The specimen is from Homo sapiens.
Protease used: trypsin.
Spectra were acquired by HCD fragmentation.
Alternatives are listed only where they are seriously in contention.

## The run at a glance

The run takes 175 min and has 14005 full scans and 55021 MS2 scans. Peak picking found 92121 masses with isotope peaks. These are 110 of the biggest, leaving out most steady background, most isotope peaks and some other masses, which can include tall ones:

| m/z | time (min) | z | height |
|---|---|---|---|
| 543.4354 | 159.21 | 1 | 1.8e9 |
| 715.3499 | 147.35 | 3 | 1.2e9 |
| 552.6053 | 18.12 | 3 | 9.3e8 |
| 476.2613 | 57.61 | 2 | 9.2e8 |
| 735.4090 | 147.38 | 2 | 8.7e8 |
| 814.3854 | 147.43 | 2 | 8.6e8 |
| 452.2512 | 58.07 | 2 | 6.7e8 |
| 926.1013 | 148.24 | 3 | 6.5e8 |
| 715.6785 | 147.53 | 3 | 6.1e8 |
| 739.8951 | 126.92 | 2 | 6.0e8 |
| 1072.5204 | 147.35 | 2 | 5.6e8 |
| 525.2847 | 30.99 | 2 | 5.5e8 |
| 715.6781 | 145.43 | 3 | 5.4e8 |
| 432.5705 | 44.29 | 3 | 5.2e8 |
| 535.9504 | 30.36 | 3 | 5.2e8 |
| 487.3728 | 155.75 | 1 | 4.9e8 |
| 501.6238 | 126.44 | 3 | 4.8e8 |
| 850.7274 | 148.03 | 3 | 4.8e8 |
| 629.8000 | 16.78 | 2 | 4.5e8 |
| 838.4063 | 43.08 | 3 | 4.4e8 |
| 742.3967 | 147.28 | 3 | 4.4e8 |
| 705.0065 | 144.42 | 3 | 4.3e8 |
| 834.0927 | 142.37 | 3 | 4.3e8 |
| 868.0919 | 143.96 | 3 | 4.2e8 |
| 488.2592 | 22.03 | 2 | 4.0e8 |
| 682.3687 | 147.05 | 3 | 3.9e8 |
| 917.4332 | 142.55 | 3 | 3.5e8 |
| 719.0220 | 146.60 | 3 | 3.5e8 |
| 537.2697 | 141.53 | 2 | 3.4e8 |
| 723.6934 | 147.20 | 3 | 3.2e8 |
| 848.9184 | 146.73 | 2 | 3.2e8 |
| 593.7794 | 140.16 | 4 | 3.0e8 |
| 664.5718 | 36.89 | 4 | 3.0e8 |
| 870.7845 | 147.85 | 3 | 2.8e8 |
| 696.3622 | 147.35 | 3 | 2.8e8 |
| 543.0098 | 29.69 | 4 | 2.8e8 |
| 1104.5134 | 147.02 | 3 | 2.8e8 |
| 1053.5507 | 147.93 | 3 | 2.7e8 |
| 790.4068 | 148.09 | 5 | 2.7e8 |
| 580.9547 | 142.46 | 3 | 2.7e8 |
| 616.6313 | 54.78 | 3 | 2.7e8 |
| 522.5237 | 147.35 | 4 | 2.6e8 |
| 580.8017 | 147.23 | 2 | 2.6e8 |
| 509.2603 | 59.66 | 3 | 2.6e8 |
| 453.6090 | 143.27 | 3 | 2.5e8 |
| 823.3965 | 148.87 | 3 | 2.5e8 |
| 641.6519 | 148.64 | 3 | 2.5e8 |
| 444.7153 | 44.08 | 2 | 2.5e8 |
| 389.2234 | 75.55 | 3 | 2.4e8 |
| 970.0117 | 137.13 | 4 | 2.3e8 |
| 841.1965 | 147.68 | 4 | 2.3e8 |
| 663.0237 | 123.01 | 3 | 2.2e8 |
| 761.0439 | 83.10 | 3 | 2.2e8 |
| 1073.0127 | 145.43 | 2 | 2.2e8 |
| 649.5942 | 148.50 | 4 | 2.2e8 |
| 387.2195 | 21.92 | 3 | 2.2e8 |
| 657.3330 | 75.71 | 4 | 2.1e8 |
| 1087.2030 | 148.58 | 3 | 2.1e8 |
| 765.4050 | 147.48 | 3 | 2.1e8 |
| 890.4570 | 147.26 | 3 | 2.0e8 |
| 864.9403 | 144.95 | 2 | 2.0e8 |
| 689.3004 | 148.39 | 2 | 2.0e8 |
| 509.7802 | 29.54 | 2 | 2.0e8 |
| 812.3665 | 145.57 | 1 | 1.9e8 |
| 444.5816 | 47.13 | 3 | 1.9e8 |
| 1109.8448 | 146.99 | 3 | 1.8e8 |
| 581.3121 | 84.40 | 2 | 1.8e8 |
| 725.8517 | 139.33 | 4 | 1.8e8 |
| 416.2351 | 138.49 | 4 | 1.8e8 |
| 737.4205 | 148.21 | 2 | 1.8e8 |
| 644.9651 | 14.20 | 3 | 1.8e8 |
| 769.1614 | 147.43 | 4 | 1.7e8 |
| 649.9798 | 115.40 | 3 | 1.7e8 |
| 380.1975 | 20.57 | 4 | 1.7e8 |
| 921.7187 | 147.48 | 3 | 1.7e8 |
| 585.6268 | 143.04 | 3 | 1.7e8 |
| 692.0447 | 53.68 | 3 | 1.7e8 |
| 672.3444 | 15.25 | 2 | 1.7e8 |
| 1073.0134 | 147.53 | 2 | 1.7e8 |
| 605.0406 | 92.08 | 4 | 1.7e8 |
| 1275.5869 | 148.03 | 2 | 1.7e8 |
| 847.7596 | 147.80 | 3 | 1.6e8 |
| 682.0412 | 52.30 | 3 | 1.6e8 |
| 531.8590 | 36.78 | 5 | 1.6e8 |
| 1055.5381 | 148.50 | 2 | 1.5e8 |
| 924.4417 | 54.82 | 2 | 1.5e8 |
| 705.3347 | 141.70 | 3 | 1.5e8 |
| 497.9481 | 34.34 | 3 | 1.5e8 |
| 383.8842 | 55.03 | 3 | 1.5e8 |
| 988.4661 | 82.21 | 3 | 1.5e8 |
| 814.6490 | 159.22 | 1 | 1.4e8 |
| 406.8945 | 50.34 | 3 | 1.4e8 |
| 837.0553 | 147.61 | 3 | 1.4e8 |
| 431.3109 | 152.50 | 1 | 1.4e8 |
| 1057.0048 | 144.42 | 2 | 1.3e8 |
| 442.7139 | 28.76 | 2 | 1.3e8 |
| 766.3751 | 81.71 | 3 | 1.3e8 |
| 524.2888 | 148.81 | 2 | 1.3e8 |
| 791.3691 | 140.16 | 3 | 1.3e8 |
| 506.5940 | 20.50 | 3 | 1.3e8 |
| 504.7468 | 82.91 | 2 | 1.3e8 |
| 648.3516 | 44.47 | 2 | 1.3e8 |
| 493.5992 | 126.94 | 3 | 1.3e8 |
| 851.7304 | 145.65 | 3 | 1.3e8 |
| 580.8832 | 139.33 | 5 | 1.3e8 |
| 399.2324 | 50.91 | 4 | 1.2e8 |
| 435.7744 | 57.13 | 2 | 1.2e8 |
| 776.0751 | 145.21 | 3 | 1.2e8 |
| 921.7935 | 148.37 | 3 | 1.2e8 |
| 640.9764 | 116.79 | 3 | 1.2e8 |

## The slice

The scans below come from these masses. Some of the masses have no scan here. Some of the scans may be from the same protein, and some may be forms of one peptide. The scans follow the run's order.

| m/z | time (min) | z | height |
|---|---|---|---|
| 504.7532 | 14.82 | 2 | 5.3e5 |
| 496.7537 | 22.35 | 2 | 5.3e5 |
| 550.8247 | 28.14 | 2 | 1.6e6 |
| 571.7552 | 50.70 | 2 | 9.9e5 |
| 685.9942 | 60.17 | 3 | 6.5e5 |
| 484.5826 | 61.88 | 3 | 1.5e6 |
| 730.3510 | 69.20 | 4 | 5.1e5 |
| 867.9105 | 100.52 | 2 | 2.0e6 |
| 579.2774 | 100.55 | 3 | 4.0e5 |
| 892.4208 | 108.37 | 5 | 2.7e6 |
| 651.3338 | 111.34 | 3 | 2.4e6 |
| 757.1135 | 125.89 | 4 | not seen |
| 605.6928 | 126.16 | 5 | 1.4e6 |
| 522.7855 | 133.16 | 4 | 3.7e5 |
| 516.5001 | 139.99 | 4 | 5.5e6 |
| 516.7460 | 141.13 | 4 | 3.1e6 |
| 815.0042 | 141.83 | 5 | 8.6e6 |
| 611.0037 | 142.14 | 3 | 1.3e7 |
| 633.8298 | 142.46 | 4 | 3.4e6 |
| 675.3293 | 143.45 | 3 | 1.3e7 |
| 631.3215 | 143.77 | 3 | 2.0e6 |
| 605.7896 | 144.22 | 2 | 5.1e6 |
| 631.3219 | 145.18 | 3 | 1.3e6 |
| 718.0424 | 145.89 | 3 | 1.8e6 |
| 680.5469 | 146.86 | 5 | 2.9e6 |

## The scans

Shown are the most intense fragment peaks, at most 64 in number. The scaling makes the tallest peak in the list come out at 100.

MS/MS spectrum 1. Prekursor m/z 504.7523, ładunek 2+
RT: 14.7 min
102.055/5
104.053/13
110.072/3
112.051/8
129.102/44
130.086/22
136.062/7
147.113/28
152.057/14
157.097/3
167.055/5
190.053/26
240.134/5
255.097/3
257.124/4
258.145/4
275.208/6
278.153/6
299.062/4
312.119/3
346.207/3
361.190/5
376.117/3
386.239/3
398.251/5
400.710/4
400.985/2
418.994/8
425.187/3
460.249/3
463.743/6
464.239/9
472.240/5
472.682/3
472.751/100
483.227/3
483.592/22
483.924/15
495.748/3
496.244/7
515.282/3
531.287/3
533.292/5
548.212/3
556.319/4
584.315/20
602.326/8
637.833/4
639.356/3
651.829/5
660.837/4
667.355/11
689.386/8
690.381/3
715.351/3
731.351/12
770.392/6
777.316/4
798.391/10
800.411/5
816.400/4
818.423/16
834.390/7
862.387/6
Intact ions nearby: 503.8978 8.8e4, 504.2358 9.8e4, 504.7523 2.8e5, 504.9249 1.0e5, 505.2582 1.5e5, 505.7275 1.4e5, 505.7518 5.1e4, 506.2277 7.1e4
Annotation:
472.751  parent-CH4SO++
129.102  y1-H2O
147.113  y1
130.086  y1-NH3
584.315  b5
104.053  imm M
731.351  b6
667.355  b6-CH4SO
798.391  b7-CH4SO
834.390  y7-H2O
862.387  b7
278.153  y2
102.055  imm E
398.251  b3
361.190  y3-CH4SO
556.319  a5
495.748  parent-H2O++
425.187  y3
Interpretation: RLQGEM(ox)MK [confident]
Protein: Vesicle-associated membrane protein-associated protein A (VAPA, Q9P0L0)
Likely also present: REM(ox)DQTMAANAQK, charge 3, m/z 503.90; its peaks: y3 346.207, y4 460.249, y5 531.287, b4 548.212, y6 602.326, b6 777.316

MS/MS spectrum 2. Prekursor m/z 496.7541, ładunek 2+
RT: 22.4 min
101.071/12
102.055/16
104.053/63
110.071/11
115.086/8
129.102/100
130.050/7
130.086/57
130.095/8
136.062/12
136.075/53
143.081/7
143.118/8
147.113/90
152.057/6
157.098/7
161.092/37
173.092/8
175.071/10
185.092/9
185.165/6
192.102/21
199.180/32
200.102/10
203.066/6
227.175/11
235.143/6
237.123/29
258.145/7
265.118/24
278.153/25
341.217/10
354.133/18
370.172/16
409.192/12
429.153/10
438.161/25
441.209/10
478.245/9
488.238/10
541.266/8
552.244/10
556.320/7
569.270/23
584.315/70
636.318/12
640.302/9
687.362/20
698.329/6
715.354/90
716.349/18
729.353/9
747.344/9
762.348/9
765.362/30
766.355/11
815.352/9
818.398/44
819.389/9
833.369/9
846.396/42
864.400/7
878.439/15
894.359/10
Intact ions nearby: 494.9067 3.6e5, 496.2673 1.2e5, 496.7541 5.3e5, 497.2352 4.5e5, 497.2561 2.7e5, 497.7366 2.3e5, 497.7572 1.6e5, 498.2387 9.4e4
Compared with scan 1, this peptide measures about 16.00 Da lighter. The peaks in common include scan 1's b5, y1 and y2. Shifted by that mass: that scan's b6 to 715.354, b7 to 846.396, y3 to 409.192.
Annotation:
129.102  y1-H2O
147.113  y1
715.354  b6
584.315  b5
104.053  imm M
130.086  y1-NH3
818.398  a7
846.396  b7
278.153  y2
687.362  a6
102.055  imm E
101.071  imm Q
409.192  y3
488.238  parent-NH3++
556.320  a5
698.329  b6-NH3
Interpretation: RLQGEMMK [fairly confident]
Protein: Vesicle-associated membrane protein-associated protein A (VAPA, Q9P0L0)

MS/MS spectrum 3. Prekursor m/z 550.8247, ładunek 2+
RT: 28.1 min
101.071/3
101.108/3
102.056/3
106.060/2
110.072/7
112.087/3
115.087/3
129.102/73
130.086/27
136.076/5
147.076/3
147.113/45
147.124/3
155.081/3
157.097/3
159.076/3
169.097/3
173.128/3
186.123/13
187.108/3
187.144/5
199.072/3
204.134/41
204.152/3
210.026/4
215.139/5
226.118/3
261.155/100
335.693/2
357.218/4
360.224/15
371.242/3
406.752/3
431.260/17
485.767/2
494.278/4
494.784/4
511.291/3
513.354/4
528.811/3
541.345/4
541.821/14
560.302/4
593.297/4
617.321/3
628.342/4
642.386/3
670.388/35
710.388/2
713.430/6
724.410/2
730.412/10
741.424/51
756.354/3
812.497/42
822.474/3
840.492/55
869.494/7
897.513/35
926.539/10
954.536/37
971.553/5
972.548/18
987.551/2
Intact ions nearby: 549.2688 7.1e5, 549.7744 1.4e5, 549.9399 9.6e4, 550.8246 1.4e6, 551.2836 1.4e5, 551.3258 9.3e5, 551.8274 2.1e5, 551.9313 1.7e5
Annotation:
261.155  y3
129.102  y1-H2O
840.492  b8
741.424  b7
147.113  y1
812.497  a8
204.134  y2
954.536  b10
670.388  b6
897.513  b9
130.086  y1-NH3
431.260  y5
360.224  y4
541.821  parent-H2O++
186.123  y2-H2O
926.539  a10
730.412  y8
713.430  a7
187.144  a2
215.139  b2
541.345  b5
560.302  y6
494.784  y10++ 13C
494.278  y10++
513.354  a5
101.108  imm K
371.242  b3
102.056  imm E
112.087  imm R-NH3
187.108  y2-NH3
822.474  b8-H2O
157.097  int. VG
485.767  y10-NH3++
987.551  y10
335.693  b6++
Interpretation: ITRGIEAVGGK [confident]
Protein: Cytochrome b-c1 complex subunit 2, mitochondrial (UQCRC2, P22695)

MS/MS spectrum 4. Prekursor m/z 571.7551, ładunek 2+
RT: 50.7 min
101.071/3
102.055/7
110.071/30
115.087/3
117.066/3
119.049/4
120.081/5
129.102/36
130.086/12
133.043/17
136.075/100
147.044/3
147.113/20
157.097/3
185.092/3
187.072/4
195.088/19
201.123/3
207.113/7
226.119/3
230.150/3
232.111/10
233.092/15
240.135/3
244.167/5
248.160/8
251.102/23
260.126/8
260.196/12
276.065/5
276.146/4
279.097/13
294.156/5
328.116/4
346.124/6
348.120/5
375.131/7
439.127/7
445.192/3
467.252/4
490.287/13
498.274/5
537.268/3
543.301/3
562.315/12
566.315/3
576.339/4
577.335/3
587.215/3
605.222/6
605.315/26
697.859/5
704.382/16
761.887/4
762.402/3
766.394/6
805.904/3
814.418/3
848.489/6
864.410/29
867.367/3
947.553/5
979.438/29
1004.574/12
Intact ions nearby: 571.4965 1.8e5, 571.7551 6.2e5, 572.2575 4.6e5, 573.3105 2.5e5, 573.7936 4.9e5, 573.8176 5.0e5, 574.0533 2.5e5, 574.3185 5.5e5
Annotation:
136.075  imm Y
129.102  y1-H2O
979.438  y8
864.410  y7
605.315  y5
251.102  a2
147.113  y1
133.043  imm C(cam)
704.382  y6
279.097  b2
490.287  y4
130.086  y1-NH3
260.196  y2
439.127  b3
102.055  imm E
375.131  int. DC(cam)V
346.124  int. DTE
294.156  y5-H2O++
276.065  int. DC(cam)
328.116  int. DTE-H2O
445.192  int. VDTE
Interpretation: YDC(cam)VDTEIK [confident]
Protein: Secernin-1 (SCRN1, Q12765)

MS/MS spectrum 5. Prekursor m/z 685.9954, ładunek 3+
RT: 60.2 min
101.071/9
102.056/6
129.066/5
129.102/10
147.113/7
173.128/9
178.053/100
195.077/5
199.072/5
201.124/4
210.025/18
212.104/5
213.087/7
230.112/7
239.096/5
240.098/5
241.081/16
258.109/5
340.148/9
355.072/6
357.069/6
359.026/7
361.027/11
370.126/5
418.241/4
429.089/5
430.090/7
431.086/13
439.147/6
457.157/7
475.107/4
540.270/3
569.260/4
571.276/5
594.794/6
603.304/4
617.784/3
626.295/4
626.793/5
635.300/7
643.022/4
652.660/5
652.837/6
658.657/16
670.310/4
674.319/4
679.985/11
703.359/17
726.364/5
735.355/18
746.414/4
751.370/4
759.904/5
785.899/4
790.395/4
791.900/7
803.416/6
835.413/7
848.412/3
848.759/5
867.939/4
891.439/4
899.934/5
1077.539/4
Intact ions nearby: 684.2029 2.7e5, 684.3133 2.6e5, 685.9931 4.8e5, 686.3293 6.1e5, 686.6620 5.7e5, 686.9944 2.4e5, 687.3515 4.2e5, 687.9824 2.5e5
Annotation:
735.355  y12++
703.359  y12-CH4SO++
241.081  b2-NH3
679.985  parent-H2O+++
129.102  y1-H2O
101.071  a1
230.112  a2
791.900  y13++
457.157  b4-NH3
147.113  y1
835.413  y14++
635.300  y10++
102.056  imm E
803.416  y14-CH4SO++
240.098  b2-H2O
899.934  y15++
571.276  y9++
258.109  b2
370.126  b3-NH3
759.904  y13-CH4SO++
726.364  y12-H2O++
626.793  y10-NH3++
603.304  y10-CH4SO++
626.295  y10-H2O++
670.310  b6-H2O
746.414  y6
569.260  b5-H2O
1077.539  y9-CH4SO
891.439  y15-NH3++
418.241  y3
867.939  y15-CH4SO++
Interpretation: QEESITVQTM(ox)M(ox)NTLRDK [confident]
Protein: Secernin-1 (SCRN1, Q12765)

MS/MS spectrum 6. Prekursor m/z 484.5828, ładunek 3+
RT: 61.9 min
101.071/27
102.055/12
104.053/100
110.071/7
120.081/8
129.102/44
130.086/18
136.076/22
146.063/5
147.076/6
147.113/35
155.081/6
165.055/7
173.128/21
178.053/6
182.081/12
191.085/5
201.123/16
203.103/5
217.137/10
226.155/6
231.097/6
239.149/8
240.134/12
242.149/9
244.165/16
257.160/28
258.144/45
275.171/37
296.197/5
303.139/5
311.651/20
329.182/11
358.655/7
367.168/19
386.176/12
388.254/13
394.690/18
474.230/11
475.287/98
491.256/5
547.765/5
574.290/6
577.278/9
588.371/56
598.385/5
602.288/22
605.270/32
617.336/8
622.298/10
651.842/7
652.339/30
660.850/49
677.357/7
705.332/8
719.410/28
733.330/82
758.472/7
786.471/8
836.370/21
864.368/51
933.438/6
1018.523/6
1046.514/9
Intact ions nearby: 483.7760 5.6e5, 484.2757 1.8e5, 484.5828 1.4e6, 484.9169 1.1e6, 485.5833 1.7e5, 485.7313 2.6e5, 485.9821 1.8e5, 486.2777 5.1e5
Annotation:
104.053  imm M
475.287  y4
733.330  b6
588.371  y5
864.368  b7
660.850  y11++
258.144  y2-NH3
129.102  y1-H2O
275.171  y2
147.113  y1
605.270  b5
652.339  y11-NH3++
257.160  y2-H2O
719.410  y6
101.071  imm Q
836.370  a7
173.128  int. IS-CO
367.168  b6++
130.086  y1-NH3
201.123  int. IS
388.254  y3
102.055  imm E
329.182  int. SIQ
474.230  int. SRTE
242.149  int. IQ
577.278  a5
705.332  a6
617.336  y10++
651.842  y11-H2O++
358.655  b6-NH3++
231.097  int. TE
203.103  int. TE-CO
191.085  a2
303.139  b5++
Interpretation: MSRTEQMISIQK [confident]
Protein: Ephexin-1 (NGEF, Q8N5V2)

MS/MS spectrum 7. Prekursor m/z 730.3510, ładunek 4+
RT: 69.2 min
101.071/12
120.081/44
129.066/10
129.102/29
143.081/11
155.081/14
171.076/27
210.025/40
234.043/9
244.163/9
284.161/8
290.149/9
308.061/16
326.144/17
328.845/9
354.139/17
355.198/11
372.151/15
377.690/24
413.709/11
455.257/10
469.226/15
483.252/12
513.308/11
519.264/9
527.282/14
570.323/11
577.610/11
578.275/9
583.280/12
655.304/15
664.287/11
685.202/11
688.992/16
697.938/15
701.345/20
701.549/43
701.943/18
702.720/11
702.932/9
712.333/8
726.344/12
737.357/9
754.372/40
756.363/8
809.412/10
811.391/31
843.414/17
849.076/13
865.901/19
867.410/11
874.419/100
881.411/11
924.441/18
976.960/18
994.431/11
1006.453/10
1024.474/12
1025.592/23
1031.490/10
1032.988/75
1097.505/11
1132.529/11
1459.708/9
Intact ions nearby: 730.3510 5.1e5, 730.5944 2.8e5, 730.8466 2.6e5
Annotation: no ion series assigned
Interpretation: no reliable match

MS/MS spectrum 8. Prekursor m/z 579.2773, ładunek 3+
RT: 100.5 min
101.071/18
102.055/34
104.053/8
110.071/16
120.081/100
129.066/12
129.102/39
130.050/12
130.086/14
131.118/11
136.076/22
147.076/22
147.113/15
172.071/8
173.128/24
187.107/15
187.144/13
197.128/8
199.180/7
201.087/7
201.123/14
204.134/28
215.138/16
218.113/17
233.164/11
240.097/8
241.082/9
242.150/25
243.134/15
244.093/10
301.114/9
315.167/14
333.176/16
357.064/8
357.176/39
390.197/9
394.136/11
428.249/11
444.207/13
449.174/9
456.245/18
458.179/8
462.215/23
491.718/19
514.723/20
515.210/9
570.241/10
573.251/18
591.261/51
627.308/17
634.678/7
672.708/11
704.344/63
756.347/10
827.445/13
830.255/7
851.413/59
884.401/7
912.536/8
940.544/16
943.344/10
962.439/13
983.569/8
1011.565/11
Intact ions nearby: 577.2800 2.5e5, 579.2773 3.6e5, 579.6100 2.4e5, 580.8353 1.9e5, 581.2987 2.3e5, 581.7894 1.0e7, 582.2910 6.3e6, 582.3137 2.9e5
Annotation:
120.081  imm F
704.344  y6
851.413  y7
591.261  y5
129.102  y1-H2O
357.176  b3
102.055  imm E
204.134  y2
242.150  b2
462.215  y4
573.251  y5-H2O
456.245  b4
101.071  imm Q
627.308  b6
215.138  int. LE-CO
333.176  y3
147.113  y1
187.107  y2-NH3
243.134  int. LE
315.167  y3-H2O
130.086  y1-NH3
444.207  y4-H2O
962.439  y8-NH3
428.249  a4
756.347  b7
244.093  int. QD
301.114  int. GNE
172.071  int. GN
884.401  b8
Interpretation: LQDVGNEQFLEEEGK picked at isotope +1 [confident]
Protein: Threonine synthase-like 1 (THNSL1, Q8IYQ7)

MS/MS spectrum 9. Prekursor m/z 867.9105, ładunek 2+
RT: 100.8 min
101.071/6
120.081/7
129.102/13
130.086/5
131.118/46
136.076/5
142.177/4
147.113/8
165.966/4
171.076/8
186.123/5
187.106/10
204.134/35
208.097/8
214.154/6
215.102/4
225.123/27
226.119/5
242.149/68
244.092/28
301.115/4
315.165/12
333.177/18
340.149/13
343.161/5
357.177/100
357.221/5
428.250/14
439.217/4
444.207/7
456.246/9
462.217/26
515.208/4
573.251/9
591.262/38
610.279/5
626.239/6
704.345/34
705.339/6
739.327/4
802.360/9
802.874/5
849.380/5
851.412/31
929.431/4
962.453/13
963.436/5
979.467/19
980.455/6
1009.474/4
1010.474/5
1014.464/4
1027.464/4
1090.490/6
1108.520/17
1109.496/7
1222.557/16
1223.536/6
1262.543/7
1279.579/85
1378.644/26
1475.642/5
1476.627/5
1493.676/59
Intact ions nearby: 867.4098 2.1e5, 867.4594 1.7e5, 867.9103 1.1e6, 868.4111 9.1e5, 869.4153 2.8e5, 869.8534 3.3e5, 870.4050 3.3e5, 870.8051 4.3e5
Annotation:
357.177  b3
1279.579  y11
242.149  b2
1493.676  y13
591.262  y5
204.134  y2
704.345  y6
851.412  y7
244.092  int. QD
225.123  b2-NH3
462.217  y4
1378.644  y12
979.467  y8
333.177  y3
1108.520  y9
1222.557  y10
428.250  a4
962.453  y8-NH3
340.149  b3-NH3
129.102  y1-H2O
315.165  y3-H2O
187.106  y2-NH3
802.360  y14-H2O++
573.251  y5-H2O
456.246  b4
147.113  y1
444.207  y4-H2O
120.081  imm F
1262.543  y11-NH3
101.071  imm Q
214.154  a2
610.279  b6-NH3
130.086  y1-NH3
343.161  int. QDV
186.123  y2-H2O
439.217  b4-NH3
215.102  int. DV
739.327  b7-NH3
301.115  int. GNE
Interpretation: LQDVGNEQFLEEEGK [confident]
Protein: Threonine synthase-like 1 (THNSL1, Q8IYQ7)

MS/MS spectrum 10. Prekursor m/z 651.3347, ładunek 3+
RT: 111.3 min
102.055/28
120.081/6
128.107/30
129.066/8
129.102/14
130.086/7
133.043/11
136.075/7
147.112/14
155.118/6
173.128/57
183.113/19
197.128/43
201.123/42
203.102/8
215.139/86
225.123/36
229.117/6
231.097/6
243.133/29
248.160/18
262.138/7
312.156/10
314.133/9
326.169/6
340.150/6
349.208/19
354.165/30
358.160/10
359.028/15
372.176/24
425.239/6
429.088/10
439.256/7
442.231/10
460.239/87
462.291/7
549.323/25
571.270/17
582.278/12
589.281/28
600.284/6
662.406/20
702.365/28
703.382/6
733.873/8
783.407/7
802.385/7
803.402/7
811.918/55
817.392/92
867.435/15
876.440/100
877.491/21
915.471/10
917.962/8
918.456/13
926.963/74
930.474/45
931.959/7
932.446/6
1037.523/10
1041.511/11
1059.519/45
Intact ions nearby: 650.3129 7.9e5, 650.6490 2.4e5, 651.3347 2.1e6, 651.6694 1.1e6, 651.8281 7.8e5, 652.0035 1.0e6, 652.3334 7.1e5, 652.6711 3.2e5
Annotation:
876.440  y15++
215.139  int. LT
926.963  y16++
173.128  a2
811.918  y14++
197.128  int. LT-H2O
201.123  b2
102.055  imm E
549.323  y5
877.491  y8
662.406  y6
183.113  b2-H2O
349.208  y3
248.160  y2
867.435  y15-H2O++
129.102  y1-H2O
147.112  y1
918.456  y16-NH3++
133.043  imm C(cam)
312.156  b3-H2O
1037.523  y9
915.471  b8
733.873  y12++
917.962  y16-H2O++
203.102  int. TT
130.086  y1-NH3
783.407  y13++
462.291  y4
803.402  y14-NH3++
439.256  y8++
802.385  b7
231.097  int. TE
Interpretation: VTEGVRC(cam)IC(cam)SQLSLTTK [confident]
Protein: Secernin-1 (SCRN1, Q12765)
Likely also present: EIEIDIEPTDK, charge 2, m/z 651.33; its peaks: b2 243.133, y2 262.138, b3 372.176, y4 460.239, y5 589.281, b5 600.284, y6 702.365, y7 817.392, y8 930.474, y9 1059.519

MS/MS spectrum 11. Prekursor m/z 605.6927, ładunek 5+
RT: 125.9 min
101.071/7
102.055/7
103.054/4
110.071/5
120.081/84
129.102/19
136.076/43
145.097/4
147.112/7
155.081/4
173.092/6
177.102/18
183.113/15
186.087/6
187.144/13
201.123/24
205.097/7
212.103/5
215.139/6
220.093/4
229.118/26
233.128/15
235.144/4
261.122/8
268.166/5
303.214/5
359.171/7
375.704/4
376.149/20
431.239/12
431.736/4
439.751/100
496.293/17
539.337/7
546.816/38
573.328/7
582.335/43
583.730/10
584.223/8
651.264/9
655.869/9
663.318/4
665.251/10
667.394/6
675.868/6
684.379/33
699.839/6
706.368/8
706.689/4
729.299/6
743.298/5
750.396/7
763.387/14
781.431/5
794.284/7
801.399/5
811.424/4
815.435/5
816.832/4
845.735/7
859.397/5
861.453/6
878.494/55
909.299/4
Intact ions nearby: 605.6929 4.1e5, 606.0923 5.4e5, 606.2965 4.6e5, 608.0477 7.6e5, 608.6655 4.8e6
Annotation:
439.751  y7++
120.081  imm F
878.494  y7
582.335  y10++
136.076  imm Y
546.816  y9++
684.379  y12++
229.118  b2
201.123  a2
376.149  int. DPY
129.102  y1-H2O
177.102  int. GF-CO
496.293  y8++
233.128  int. PY-CO
187.144  int. TL-CO
431.239  y7-NH3++
655.869  y11++
261.122  int. PY
706.368  y18+++
573.328  y10-H2O++
539.337  y4
845.735  y22+++
101.071  imm Q
205.097  int. GF
102.055  imm E
147.112  y1
667.394  y5
215.139  int. TL
675.868  y12-NH3++
173.092  int. AT
303.214  y2
212.103  int. PN
110.071  imm H
145.097  int. AT-CO
155.081  int. AT-H2O
Interpretation: LDPYDSSEDDKEYVGFATLPNQVHRK picked at isotope +1 [confident]
Protein: Septin-4 (SEPTIN4, O43236)

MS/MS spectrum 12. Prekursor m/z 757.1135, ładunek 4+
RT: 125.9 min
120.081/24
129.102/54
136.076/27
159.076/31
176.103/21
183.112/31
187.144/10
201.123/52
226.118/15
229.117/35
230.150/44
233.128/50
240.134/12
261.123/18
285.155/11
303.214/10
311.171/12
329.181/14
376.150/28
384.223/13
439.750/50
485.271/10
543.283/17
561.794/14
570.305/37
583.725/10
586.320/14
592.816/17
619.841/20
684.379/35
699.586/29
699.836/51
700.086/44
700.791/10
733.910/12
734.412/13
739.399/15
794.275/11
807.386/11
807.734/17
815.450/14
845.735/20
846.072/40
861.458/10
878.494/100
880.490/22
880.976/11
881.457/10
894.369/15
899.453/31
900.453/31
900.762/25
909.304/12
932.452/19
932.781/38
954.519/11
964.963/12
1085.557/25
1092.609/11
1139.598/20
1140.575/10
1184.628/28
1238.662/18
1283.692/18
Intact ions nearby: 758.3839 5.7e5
Annotation:
878.494  y7
129.102  y1-H2O
201.123  a2
699.836  y24++++ 13C
439.750  y7++
700.086  y24++++ 13C2
846.072  y22+++ 13C
932.781  y24+++ 13C
229.117  b2
684.379  y12++
699.586  y24++++
376.150  int. DPY
136.076  imm Y
120.081  imm F
845.735  y22+++
932.452  y24+++
815.450  y14++
734.412  y13++ 13C
733.910  y13++
1092.609  y9
807.386  y21+++
303.214  y2
861.458  y7-NH3
Interpretation: LDPYDSSEDDKEYVGFATLPNQVHRK picked at isotope +2 [fairly confident]
Protein: Septin-4 (SEPTIN4, O43236)

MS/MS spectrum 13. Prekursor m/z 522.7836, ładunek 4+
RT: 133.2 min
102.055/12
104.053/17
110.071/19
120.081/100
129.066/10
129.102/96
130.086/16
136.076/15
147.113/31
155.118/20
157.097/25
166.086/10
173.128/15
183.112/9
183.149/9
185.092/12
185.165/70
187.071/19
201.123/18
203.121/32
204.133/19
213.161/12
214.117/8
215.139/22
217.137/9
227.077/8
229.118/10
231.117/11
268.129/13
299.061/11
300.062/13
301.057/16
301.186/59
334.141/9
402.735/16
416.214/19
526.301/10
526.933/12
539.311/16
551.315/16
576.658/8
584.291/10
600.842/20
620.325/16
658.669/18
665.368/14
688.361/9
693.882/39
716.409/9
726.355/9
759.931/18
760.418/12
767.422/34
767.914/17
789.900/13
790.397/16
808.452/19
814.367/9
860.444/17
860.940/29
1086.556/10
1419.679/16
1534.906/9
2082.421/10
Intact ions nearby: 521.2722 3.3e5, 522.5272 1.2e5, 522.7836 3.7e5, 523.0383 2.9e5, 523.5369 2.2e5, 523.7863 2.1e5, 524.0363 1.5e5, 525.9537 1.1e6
Annotation:
120.081  imm F
129.102  y1-H2O
185.165  a2
301.186  y3
693.882  y13++
767.422  y14++
147.113  y1
860.940  y16++ 13C
600.842  y11++
204.133  y2
860.444  y16++
551.315  y10++
130.086  y1-NH3
665.368  y12++
213.161  b2
102.055  imm E
334.141  int. GEF
214.117  int. GVG
Interpretation: VIGVGEFGEVC(cam)SGRLKVPGK [fairly confident]
Protein: Ephrin type-A receptor 4 (EPHA4, P54764)

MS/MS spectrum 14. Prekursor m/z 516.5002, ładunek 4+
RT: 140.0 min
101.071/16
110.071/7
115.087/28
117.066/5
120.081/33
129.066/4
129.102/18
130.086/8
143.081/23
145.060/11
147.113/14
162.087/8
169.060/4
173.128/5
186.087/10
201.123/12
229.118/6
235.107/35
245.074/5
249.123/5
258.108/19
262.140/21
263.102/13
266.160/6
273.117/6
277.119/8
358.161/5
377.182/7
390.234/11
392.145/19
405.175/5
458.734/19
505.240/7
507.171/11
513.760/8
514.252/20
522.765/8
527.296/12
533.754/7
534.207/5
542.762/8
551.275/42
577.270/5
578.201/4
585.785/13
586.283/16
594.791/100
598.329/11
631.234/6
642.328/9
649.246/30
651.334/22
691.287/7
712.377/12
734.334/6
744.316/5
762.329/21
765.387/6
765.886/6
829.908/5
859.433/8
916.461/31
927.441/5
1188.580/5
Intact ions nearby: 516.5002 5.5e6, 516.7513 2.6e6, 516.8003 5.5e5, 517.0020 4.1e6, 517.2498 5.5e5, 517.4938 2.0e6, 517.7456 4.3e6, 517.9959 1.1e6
Annotation:
594.791  y11++
551.275  y10++
235.107  int. DF-CO
120.081  imm F
916.461  y8
649.246  b6
115.087  a2
143.081  b2
651.334  y12++
762.329  b7
262.140  y2
514.252  y9-NH3++
258.108  b3
392.145  int. DFE
458.734  y8++
129.102  y1-H2O
586.283  y11-NH3++
101.071  imm Q
147.113  y1
263.102  int. DF
585.785  y11-H2O++
527.296  y4
201.123  int. LS
712.377  y6
145.060  int. SG
507.171  int. DFED
390.234  y3
598.329  y5
186.087  int. GQ
642.328  y12-H2O++
859.433  y7
513.760  y9-H2O++
130.086  y1-NH3
522.765  y9++
542.762  y10-NH3++
277.119  int. FE
110.071  imm H
377.182  a4
229.118  int. DL
631.234  b6-H2O
765.886  y14++ 13C
273.117  int. SGQ
266.160  int. HK
734.334  a7
765.387  y14++
173.128  int. LS-CO
1188.580  y11
249.123  int. FE-CO
829.908  y15++
405.175  b4
245.074  int. ED
117.066  int. SG-CO
744.316  b7-H2O
358.161  int. EDL
Interpretation: AADFEDLLSGQGFNAHKDK [confident]
Protein: Auxilin (DNAJC6, O75061)

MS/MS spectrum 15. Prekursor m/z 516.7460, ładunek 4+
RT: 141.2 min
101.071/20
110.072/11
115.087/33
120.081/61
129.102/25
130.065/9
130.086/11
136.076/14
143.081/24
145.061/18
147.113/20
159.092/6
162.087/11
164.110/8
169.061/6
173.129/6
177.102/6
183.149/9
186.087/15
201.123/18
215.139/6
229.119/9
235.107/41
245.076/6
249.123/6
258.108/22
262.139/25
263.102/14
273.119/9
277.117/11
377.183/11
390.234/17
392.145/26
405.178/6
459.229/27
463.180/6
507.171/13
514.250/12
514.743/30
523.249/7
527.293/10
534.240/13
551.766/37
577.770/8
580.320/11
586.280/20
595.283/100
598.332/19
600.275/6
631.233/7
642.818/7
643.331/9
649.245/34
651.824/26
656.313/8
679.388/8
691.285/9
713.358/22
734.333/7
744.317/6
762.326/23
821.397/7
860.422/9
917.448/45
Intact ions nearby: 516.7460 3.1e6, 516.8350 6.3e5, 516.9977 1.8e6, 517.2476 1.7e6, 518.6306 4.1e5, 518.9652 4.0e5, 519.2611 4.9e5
Relative to scan 14, the neutral mass is about 0.98 Da heavier. Recurring here: that scan's b4, b6, b7, y1, y2, y3, y4 and y5. Moved by the same mass, divided by the ion's charge: scan 14's y6 to 713.358, y7 to 860.422, y8 to 917.448, y8++ to 459.229, y10++ to 551.766.
Annotation:
595.283  y11++
120.081  imm F
917.448  y8
235.107  int. DF-CO
551.766  y10++
649.245  b6
115.087  a2
514.743  y9-NH3++
459.229  y8++
392.145  int. DFE
651.824  y12++
129.102  y1-H2O
262.139  y2
143.081  b2
762.326  b7
258.108  b3
713.358  y6
586.280  y11-H2O++
147.113  y1
101.071  imm Q
598.332  y5
145.061  int. SG
201.123  int. LS
390.234  y3
186.087  int. GQ
263.102  int. DF
507.171  int. DFED
514.250  y9-H2O++
580.320  y5-H2O
277.117  int. FE
110.072  imm H
130.086  y1-NH3
377.183  a4
527.293  y4
229.119  int. DL
273.119  int. SGQ
860.422  y7
821.397  y15-H2O++
631.233  b6-H2O
642.818  y12-H2O++
734.333  a7
173.129  int. LS-CO
405.178  b4
249.123  int. FE-CO
463.180  int. ADFE
245.076  int. ED
744.317  b7-H2O
Interpretation: AADFEDLLSGQGFN(deam)AHKDK [confident]
Protein: Auxilin (DNAJC6, O75061)

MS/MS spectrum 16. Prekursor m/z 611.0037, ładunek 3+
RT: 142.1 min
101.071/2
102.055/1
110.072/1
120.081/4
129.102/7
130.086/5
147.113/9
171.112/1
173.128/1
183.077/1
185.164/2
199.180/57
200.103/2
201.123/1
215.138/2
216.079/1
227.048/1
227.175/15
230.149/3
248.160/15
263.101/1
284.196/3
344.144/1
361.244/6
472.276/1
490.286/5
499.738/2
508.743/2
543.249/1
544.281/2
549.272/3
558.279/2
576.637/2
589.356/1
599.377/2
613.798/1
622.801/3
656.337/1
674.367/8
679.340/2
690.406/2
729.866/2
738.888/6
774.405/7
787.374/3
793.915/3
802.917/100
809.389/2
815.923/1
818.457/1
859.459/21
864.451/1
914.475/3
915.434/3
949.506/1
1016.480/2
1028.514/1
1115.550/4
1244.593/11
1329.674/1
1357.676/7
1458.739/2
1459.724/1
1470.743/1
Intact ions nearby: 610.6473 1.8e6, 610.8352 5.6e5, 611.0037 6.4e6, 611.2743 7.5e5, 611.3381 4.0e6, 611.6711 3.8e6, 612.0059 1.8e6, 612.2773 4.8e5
Annotation:
802.917  y14++
199.180  a2
859.459  y15++
248.160  y2
227.175  b2
147.113  y1
674.367  y11++
129.102  y1-H2O
774.405  y13++
361.244  y3
738.888  y12++
490.286  y4
130.086  y1-NH3
793.915  y14-H2O++
284.196  b3
230.149  y2-H2O
690.406  y6
215.138  int. IT
101.071  imm Q
102.055  imm E
589.356  y5
949.506  y8
171.112  int. LG
818.457  y7
201.123  int. TV
173.128  int. TV-CO
472.276  y4-H2O
Interpretation: LLGAEERIMQTVEITK [confident]
Protein: Septin-4 (SEPTIN4, O43236)

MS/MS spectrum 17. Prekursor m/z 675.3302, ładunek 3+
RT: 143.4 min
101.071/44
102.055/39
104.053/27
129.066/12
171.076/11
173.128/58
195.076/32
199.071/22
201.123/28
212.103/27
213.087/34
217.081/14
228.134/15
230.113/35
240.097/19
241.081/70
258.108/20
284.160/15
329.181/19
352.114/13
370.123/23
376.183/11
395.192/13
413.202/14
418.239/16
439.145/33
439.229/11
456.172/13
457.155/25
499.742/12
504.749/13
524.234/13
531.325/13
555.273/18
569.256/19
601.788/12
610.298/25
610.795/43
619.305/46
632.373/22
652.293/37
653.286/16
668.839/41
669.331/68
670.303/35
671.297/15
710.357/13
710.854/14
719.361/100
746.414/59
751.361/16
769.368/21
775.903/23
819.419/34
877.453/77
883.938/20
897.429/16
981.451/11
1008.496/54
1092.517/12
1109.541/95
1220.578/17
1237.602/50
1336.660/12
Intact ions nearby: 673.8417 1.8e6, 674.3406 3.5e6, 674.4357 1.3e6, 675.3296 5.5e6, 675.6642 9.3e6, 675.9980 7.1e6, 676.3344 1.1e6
Compared with scan 5, this peptide measures about 32.00 Da lighter. The peaks in common include that scan's b2, y3 and y6. Moved by the same mass, divided by the ion's charge: scan 5's y9++ to 555.273, y10++ to 619.305, y12++ to 719.361, y13++ to 775.903, y14++ to 819.419.
Annotation:
719.361  y12++
1109.541  y9
877.453  y7
241.081  b2-NH3
669.331  parent-H2O+++
746.414  y6
173.128  int. SI-CO
1008.496  y8
1237.602  y10
619.305  y10++
101.071  a1
610.795  y10-NH3++
668.839  y11++
102.055  imm E
230.113  a2
670.303  b6-H2O
819.419  y14++
201.123  int. SI
104.053  imm M
610.298  y10-H2O++
457.155  b4-NH3
775.903  y13++
370.123  b3-NH3
632.373  y5
199.071  int. ES-H2O
769.368  b7-H2O
883.938  y15++
258.108  b2
569.256  b5-H2O
329.181  int. TVQ
240.097  b2-H2O
555.273  y9++
1220.578  y10-NH3
897.429  b8-H2O
418.239  y3
228.134  int. VQ
710.854  y12-NH3++
217.081  int. ES
504.749  y8++
710.357  y12-H2O++
456.172  b4-H2O
531.325  y4
1092.517  y9-NH3
1336.660  y11
439.229  y7++
Interpretation: QEESITVQTMMNTLRDK [confident]
Protein: Secernin-1 (SCRN1, Q12765)

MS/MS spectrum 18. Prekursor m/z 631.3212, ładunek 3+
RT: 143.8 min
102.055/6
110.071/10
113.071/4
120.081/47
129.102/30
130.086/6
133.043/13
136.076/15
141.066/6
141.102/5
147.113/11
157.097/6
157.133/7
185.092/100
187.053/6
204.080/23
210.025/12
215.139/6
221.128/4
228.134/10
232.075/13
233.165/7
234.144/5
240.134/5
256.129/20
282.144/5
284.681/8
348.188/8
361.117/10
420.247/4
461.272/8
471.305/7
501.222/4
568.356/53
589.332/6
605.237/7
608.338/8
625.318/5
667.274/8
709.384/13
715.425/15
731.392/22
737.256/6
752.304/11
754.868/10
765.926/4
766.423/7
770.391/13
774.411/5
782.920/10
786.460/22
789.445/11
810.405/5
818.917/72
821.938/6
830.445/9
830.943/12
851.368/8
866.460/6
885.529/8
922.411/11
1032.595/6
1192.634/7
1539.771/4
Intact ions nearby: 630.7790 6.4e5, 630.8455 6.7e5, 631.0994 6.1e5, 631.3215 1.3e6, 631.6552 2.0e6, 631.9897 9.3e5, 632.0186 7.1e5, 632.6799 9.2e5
Annotation:
185.092  b2
818.917  y14++
568.356  y5
120.081  imm F
129.102  y1-H2O
786.460  y7
256.129  b3
715.425  y6
136.076  imm Y
133.043  imm C(cam)
770.391  y13++
147.113  y1
752.304  int. PPSYC(cam)F
228.134  a3
284.681  y5++
885.529  y8
605.237  int. PPSYC(cam)
471.305  y4
1192.634  y10
1032.595  y9
130.086  y1-NH3
157.097  a2
810.405  y14-NH3++
240.134  int. AAP
625.318  parent-H2O+++
282.144  int. PPS
1539.771  y13
Interpretation: (ac)-AAAPPSYC(cam)FVAFPPRAK [confident]
Protein: Secernin-1 (SCRN1, Q12765)

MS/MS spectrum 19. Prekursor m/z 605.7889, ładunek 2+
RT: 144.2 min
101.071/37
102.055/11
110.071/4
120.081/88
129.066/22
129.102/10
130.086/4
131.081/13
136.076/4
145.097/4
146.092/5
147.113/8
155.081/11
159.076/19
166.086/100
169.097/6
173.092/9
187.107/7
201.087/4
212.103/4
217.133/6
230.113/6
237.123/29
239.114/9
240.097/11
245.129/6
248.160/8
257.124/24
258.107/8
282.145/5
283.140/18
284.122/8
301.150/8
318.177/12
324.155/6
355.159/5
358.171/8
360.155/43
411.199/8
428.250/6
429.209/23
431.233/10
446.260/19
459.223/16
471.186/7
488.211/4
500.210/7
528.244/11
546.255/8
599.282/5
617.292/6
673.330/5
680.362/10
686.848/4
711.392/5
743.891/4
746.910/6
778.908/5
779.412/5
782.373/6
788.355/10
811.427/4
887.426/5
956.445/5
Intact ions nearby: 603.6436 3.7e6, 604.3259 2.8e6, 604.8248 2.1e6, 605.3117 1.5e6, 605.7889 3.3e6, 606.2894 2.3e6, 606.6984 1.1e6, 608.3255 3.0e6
Annotation:
166.086  y1
120.081  imm F
360.155  int. PFD
101.071  imm Q
237.123  y2
257.124  int. QQ
429.209  b4
159.076  int. SA
283.140  b3-H2O
459.223  int. PFDV
131.081  int. SA-CO
155.081  b2-H2O
788.355  b7
173.092  b2
301.150  b3
546.255  int. PFDVS
411.199  b4-H2O
284.122  b3-NH3
358.171  int. TQQ
187.107  int. VS
169.097  int. VS-H2O
782.373  y7
217.133  int. PF-CO
324.155  y3
617.292  int. PFDVSA
245.129  int. PF
230.113  int. TQ
887.426  b8
956.445  b9-H2O
673.330  b6
488.211  int. QPFD
145.097  a2
212.103  int. TQ-H2O
Interpretation: ATQQPFDVSAF [confident]
Protein: Cytochrome b-c1 complex subunit 2, mitochondrial (UQCRC2, P22695)

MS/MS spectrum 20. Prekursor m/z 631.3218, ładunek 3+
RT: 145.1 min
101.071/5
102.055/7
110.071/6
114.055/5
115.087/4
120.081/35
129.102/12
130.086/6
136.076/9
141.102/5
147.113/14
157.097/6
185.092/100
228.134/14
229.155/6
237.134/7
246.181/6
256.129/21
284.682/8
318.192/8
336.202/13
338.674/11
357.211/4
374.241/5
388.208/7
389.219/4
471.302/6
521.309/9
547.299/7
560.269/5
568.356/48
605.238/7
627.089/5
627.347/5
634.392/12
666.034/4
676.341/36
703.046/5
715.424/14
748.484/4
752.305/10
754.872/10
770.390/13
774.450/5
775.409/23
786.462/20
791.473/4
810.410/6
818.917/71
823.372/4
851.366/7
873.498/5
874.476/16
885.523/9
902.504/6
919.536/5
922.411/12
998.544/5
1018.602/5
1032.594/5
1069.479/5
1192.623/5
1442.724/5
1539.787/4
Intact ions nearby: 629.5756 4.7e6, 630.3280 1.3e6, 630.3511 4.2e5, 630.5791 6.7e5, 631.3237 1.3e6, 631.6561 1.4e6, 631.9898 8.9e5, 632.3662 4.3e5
Same precursor as scan 18. Shared peaks include scan 18's y6, y7, y8, y9, y10, y13, y13++ and y14++.
Annotation:
185.092  b2
818.917  y14++
568.356  y5
120.081  imm F
256.129  b3
786.462  y7
715.424  y6
147.113  y1
228.134  a3
770.390  y13++
129.102  y1-H2O
752.305  int. PPSYC(cam)F
136.076  imm Y
885.523  y8
284.682  y5++
605.238  int. PPSYC(cam)
471.302  y4
157.097  a2
810.410  y14-NH3++
130.086  y1-NH3
1032.594  y9
1192.623  y10
114.055  b1
1442.724  y12
1539.787  y13
Interpretation: (ac)-AAAPPSYC(cam)FVAFPPRAK [confident]
Protein: Secernin-1 (SCRN1, Q12765)

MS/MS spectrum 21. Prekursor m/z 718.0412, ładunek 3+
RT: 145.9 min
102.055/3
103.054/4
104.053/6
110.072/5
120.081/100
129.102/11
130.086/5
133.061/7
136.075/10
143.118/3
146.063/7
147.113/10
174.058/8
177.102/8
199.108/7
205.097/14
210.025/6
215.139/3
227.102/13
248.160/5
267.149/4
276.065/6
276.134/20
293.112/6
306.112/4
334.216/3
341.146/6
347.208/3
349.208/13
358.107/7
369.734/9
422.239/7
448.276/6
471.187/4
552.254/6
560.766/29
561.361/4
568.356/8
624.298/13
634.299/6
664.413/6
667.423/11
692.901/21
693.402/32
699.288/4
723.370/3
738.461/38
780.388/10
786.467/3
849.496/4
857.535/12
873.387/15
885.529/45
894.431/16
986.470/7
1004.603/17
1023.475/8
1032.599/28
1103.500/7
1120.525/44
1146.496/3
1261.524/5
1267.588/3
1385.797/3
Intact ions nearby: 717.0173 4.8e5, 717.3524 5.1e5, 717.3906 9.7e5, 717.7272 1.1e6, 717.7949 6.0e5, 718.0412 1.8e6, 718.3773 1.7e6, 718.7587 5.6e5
Annotation:
120.081  imm F
885.529  b8
1120.525  y10
738.461  b7
560.766  y10++
1032.599  b9
276.134  int. FQ
1004.603  a9
894.431  y8
624.298  y5
227.102  int. PE
857.535  a8
667.423  b6
129.102  y1-H2O
147.113  y1
780.388  y7
369.734  b7++
1023.475  y9
568.356  b5
199.108  int. PE-CO
1103.500  y10-NH3
422.239  y3
634.299  y11++
552.254  y10-NH3++
341.146  int. PEN
130.086  y1-NH3
334.216  b6++
1267.588  y11
723.370  y6
102.055  imm E
Interpretation: QRIAVVAFFPENGVSDFQK [confident]
Protein: Threonine synthase-like 1 (THNSL1, Q8IYQ7)

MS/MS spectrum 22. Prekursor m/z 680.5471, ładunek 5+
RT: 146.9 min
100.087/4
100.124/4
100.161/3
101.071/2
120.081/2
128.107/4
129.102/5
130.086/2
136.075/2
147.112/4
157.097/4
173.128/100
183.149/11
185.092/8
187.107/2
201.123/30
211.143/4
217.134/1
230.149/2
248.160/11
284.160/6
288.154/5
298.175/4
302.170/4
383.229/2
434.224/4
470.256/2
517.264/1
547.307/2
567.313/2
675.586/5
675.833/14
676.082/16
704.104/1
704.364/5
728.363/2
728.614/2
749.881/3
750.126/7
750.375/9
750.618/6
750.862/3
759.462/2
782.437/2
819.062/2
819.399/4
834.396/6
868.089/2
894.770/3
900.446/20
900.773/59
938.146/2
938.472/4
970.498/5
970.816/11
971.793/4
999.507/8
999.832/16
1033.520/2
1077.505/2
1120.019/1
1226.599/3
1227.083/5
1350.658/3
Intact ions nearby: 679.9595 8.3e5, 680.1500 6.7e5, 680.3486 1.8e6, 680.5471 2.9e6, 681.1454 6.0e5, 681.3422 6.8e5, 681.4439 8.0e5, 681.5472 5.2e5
Annotation:
173.128  a2
900.773  y22+++
201.123  b2
999.832  y25+++
248.160  y2
970.816  y24+++
183.149  int. PI-CO
185.092  int. SP
284.160  b3-H2O
834.396  y14++
129.102  y1-H2O
288.154  int. TVS
938.472  y23+++
819.399  y20+++
211.143  int. PI
302.170  b3
147.112  y1
298.175  int. SPI
434.224  y4
157.097  int. SP-CO
1350.658  y22++
383.229  b4-H2O
101.071  imm Q
130.086  y1-NH3
470.256  b5-H2O
120.081  imm F
567.313  b6-H2O
759.462  y7
187.107  int. VS
230.149  y2-H2O
547.307  y5
136.075  imm Y
Interpretation: SITVSPIPFFNKQRN(deam)GC(cam)RPYC(cam)DVLIGETK picked at isotope +1 [leaning]; else SITVSPIPFFN(deam)KQRNGC(cam)RPYC(cam)DVLIGETK picked at isotope +1 [doubtful]
Protein: Auxilin (DNAJC6, O75061)

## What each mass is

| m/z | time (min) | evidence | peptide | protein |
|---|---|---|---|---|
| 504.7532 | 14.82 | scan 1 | RLQGEM(ox)MK | VAPA |
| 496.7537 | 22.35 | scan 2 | RLQGEMMK | VAPA |
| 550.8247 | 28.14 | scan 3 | ITRGIEAVGGK | UQCRC2 |
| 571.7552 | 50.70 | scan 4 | YDC(cam)VDTEIK | SCRN1 |
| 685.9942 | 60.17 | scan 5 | QEESITVQTM(ox)M(ox)NTLRDK | SCRN1 |
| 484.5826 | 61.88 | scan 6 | MSRTEQMISIQK | NGEF |
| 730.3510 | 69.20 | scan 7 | not assigned | - |
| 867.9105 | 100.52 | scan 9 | LQDVGNEQFLEEEGK | THNSL1 |
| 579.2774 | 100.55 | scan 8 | LQDVGNEQFLEEEGK picked at isotope +1 | THNSL1 |
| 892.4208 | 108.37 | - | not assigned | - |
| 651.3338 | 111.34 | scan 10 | VTEGVRC(cam)IC(cam)SQLSLTTK | SCRN1 |
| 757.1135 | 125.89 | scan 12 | LDPYDSSEDDKEYVGFATLPNQVHRK picked at isotope +2 | SEPTIN4 |
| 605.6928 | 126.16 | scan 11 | LDPYDSSEDDKEYVGFATLPNQVHRK picked at isotope +1 | SEPTIN4 |
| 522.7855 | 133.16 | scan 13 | VIGVGEFGEVC(cam)SGRLKVPGK | EPHA4 |
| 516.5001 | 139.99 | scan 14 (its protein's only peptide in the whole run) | AADFEDLLSGQGFNAHKDK | DNAJC6 (rests on one peptide) |
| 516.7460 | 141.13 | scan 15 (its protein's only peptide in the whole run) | AADFEDLLSGQGFN(deam)AHKDK | DNAJC6 (rests on one peptide) |
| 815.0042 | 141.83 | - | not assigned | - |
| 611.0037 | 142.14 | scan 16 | LLGAEERIMQTVEITK | SEPTIN4 |
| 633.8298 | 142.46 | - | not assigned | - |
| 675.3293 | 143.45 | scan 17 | QEESITVQTMMNTLRDK | SCRN1 |
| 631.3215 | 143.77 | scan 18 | (ac)-AAAPPSYC(cam)FVAFPPRAK | SCRN1 |
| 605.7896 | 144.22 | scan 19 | ATQQPFDVSAF | UQCRC2 |
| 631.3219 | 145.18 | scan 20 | (ac)-AAAPPSYC(cam)FVAFPPRAK | SCRN1 |
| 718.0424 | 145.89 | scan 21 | QRIAVVAFFPENGVSDFQK | THNSL1 |
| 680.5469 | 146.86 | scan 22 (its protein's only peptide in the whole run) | SITVSPIPFFNKQRN(deam)GC(cam)RPYC(cam)DVLIGETK picked at isotope +1 (uncertain) | DNAJC6 (rests on one peptide) |

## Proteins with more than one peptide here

- Scans 3 and 19: 2 peptides of Cytochrome b-c1 complex subunit 2, mitochondrial (UQCRC2, P22695). These scans cover residues 99-109 and 316-326 of its 453 residues.
- Scans 4, 5, 10, 17, 18 and 20: 4 peptides of Secernin-1 (SCRN1, Q12765). These scans cover residues 2-18, 180-196, 245-261 and 403-411 of its 414 residues.
- Scans 8, 9 and 21: 2 peptides of Threonine synthase-like 1 (THNSL1, Q8IYQ7). These scans cover residues 103-117 and 399-417 of its 743 residues.
- Scans 11, 12 and 16: 2 peptides of Septin-4 (SEPTIN4, O43236). These scans cover residues 112-137 and 175-190 of its 478 residues.
- Scans 14, 15 and 22: 2 peptides of Auxilin (DNAJC6, O75061). These scans cover residues 235-263 and 779-797 of its 913 residues.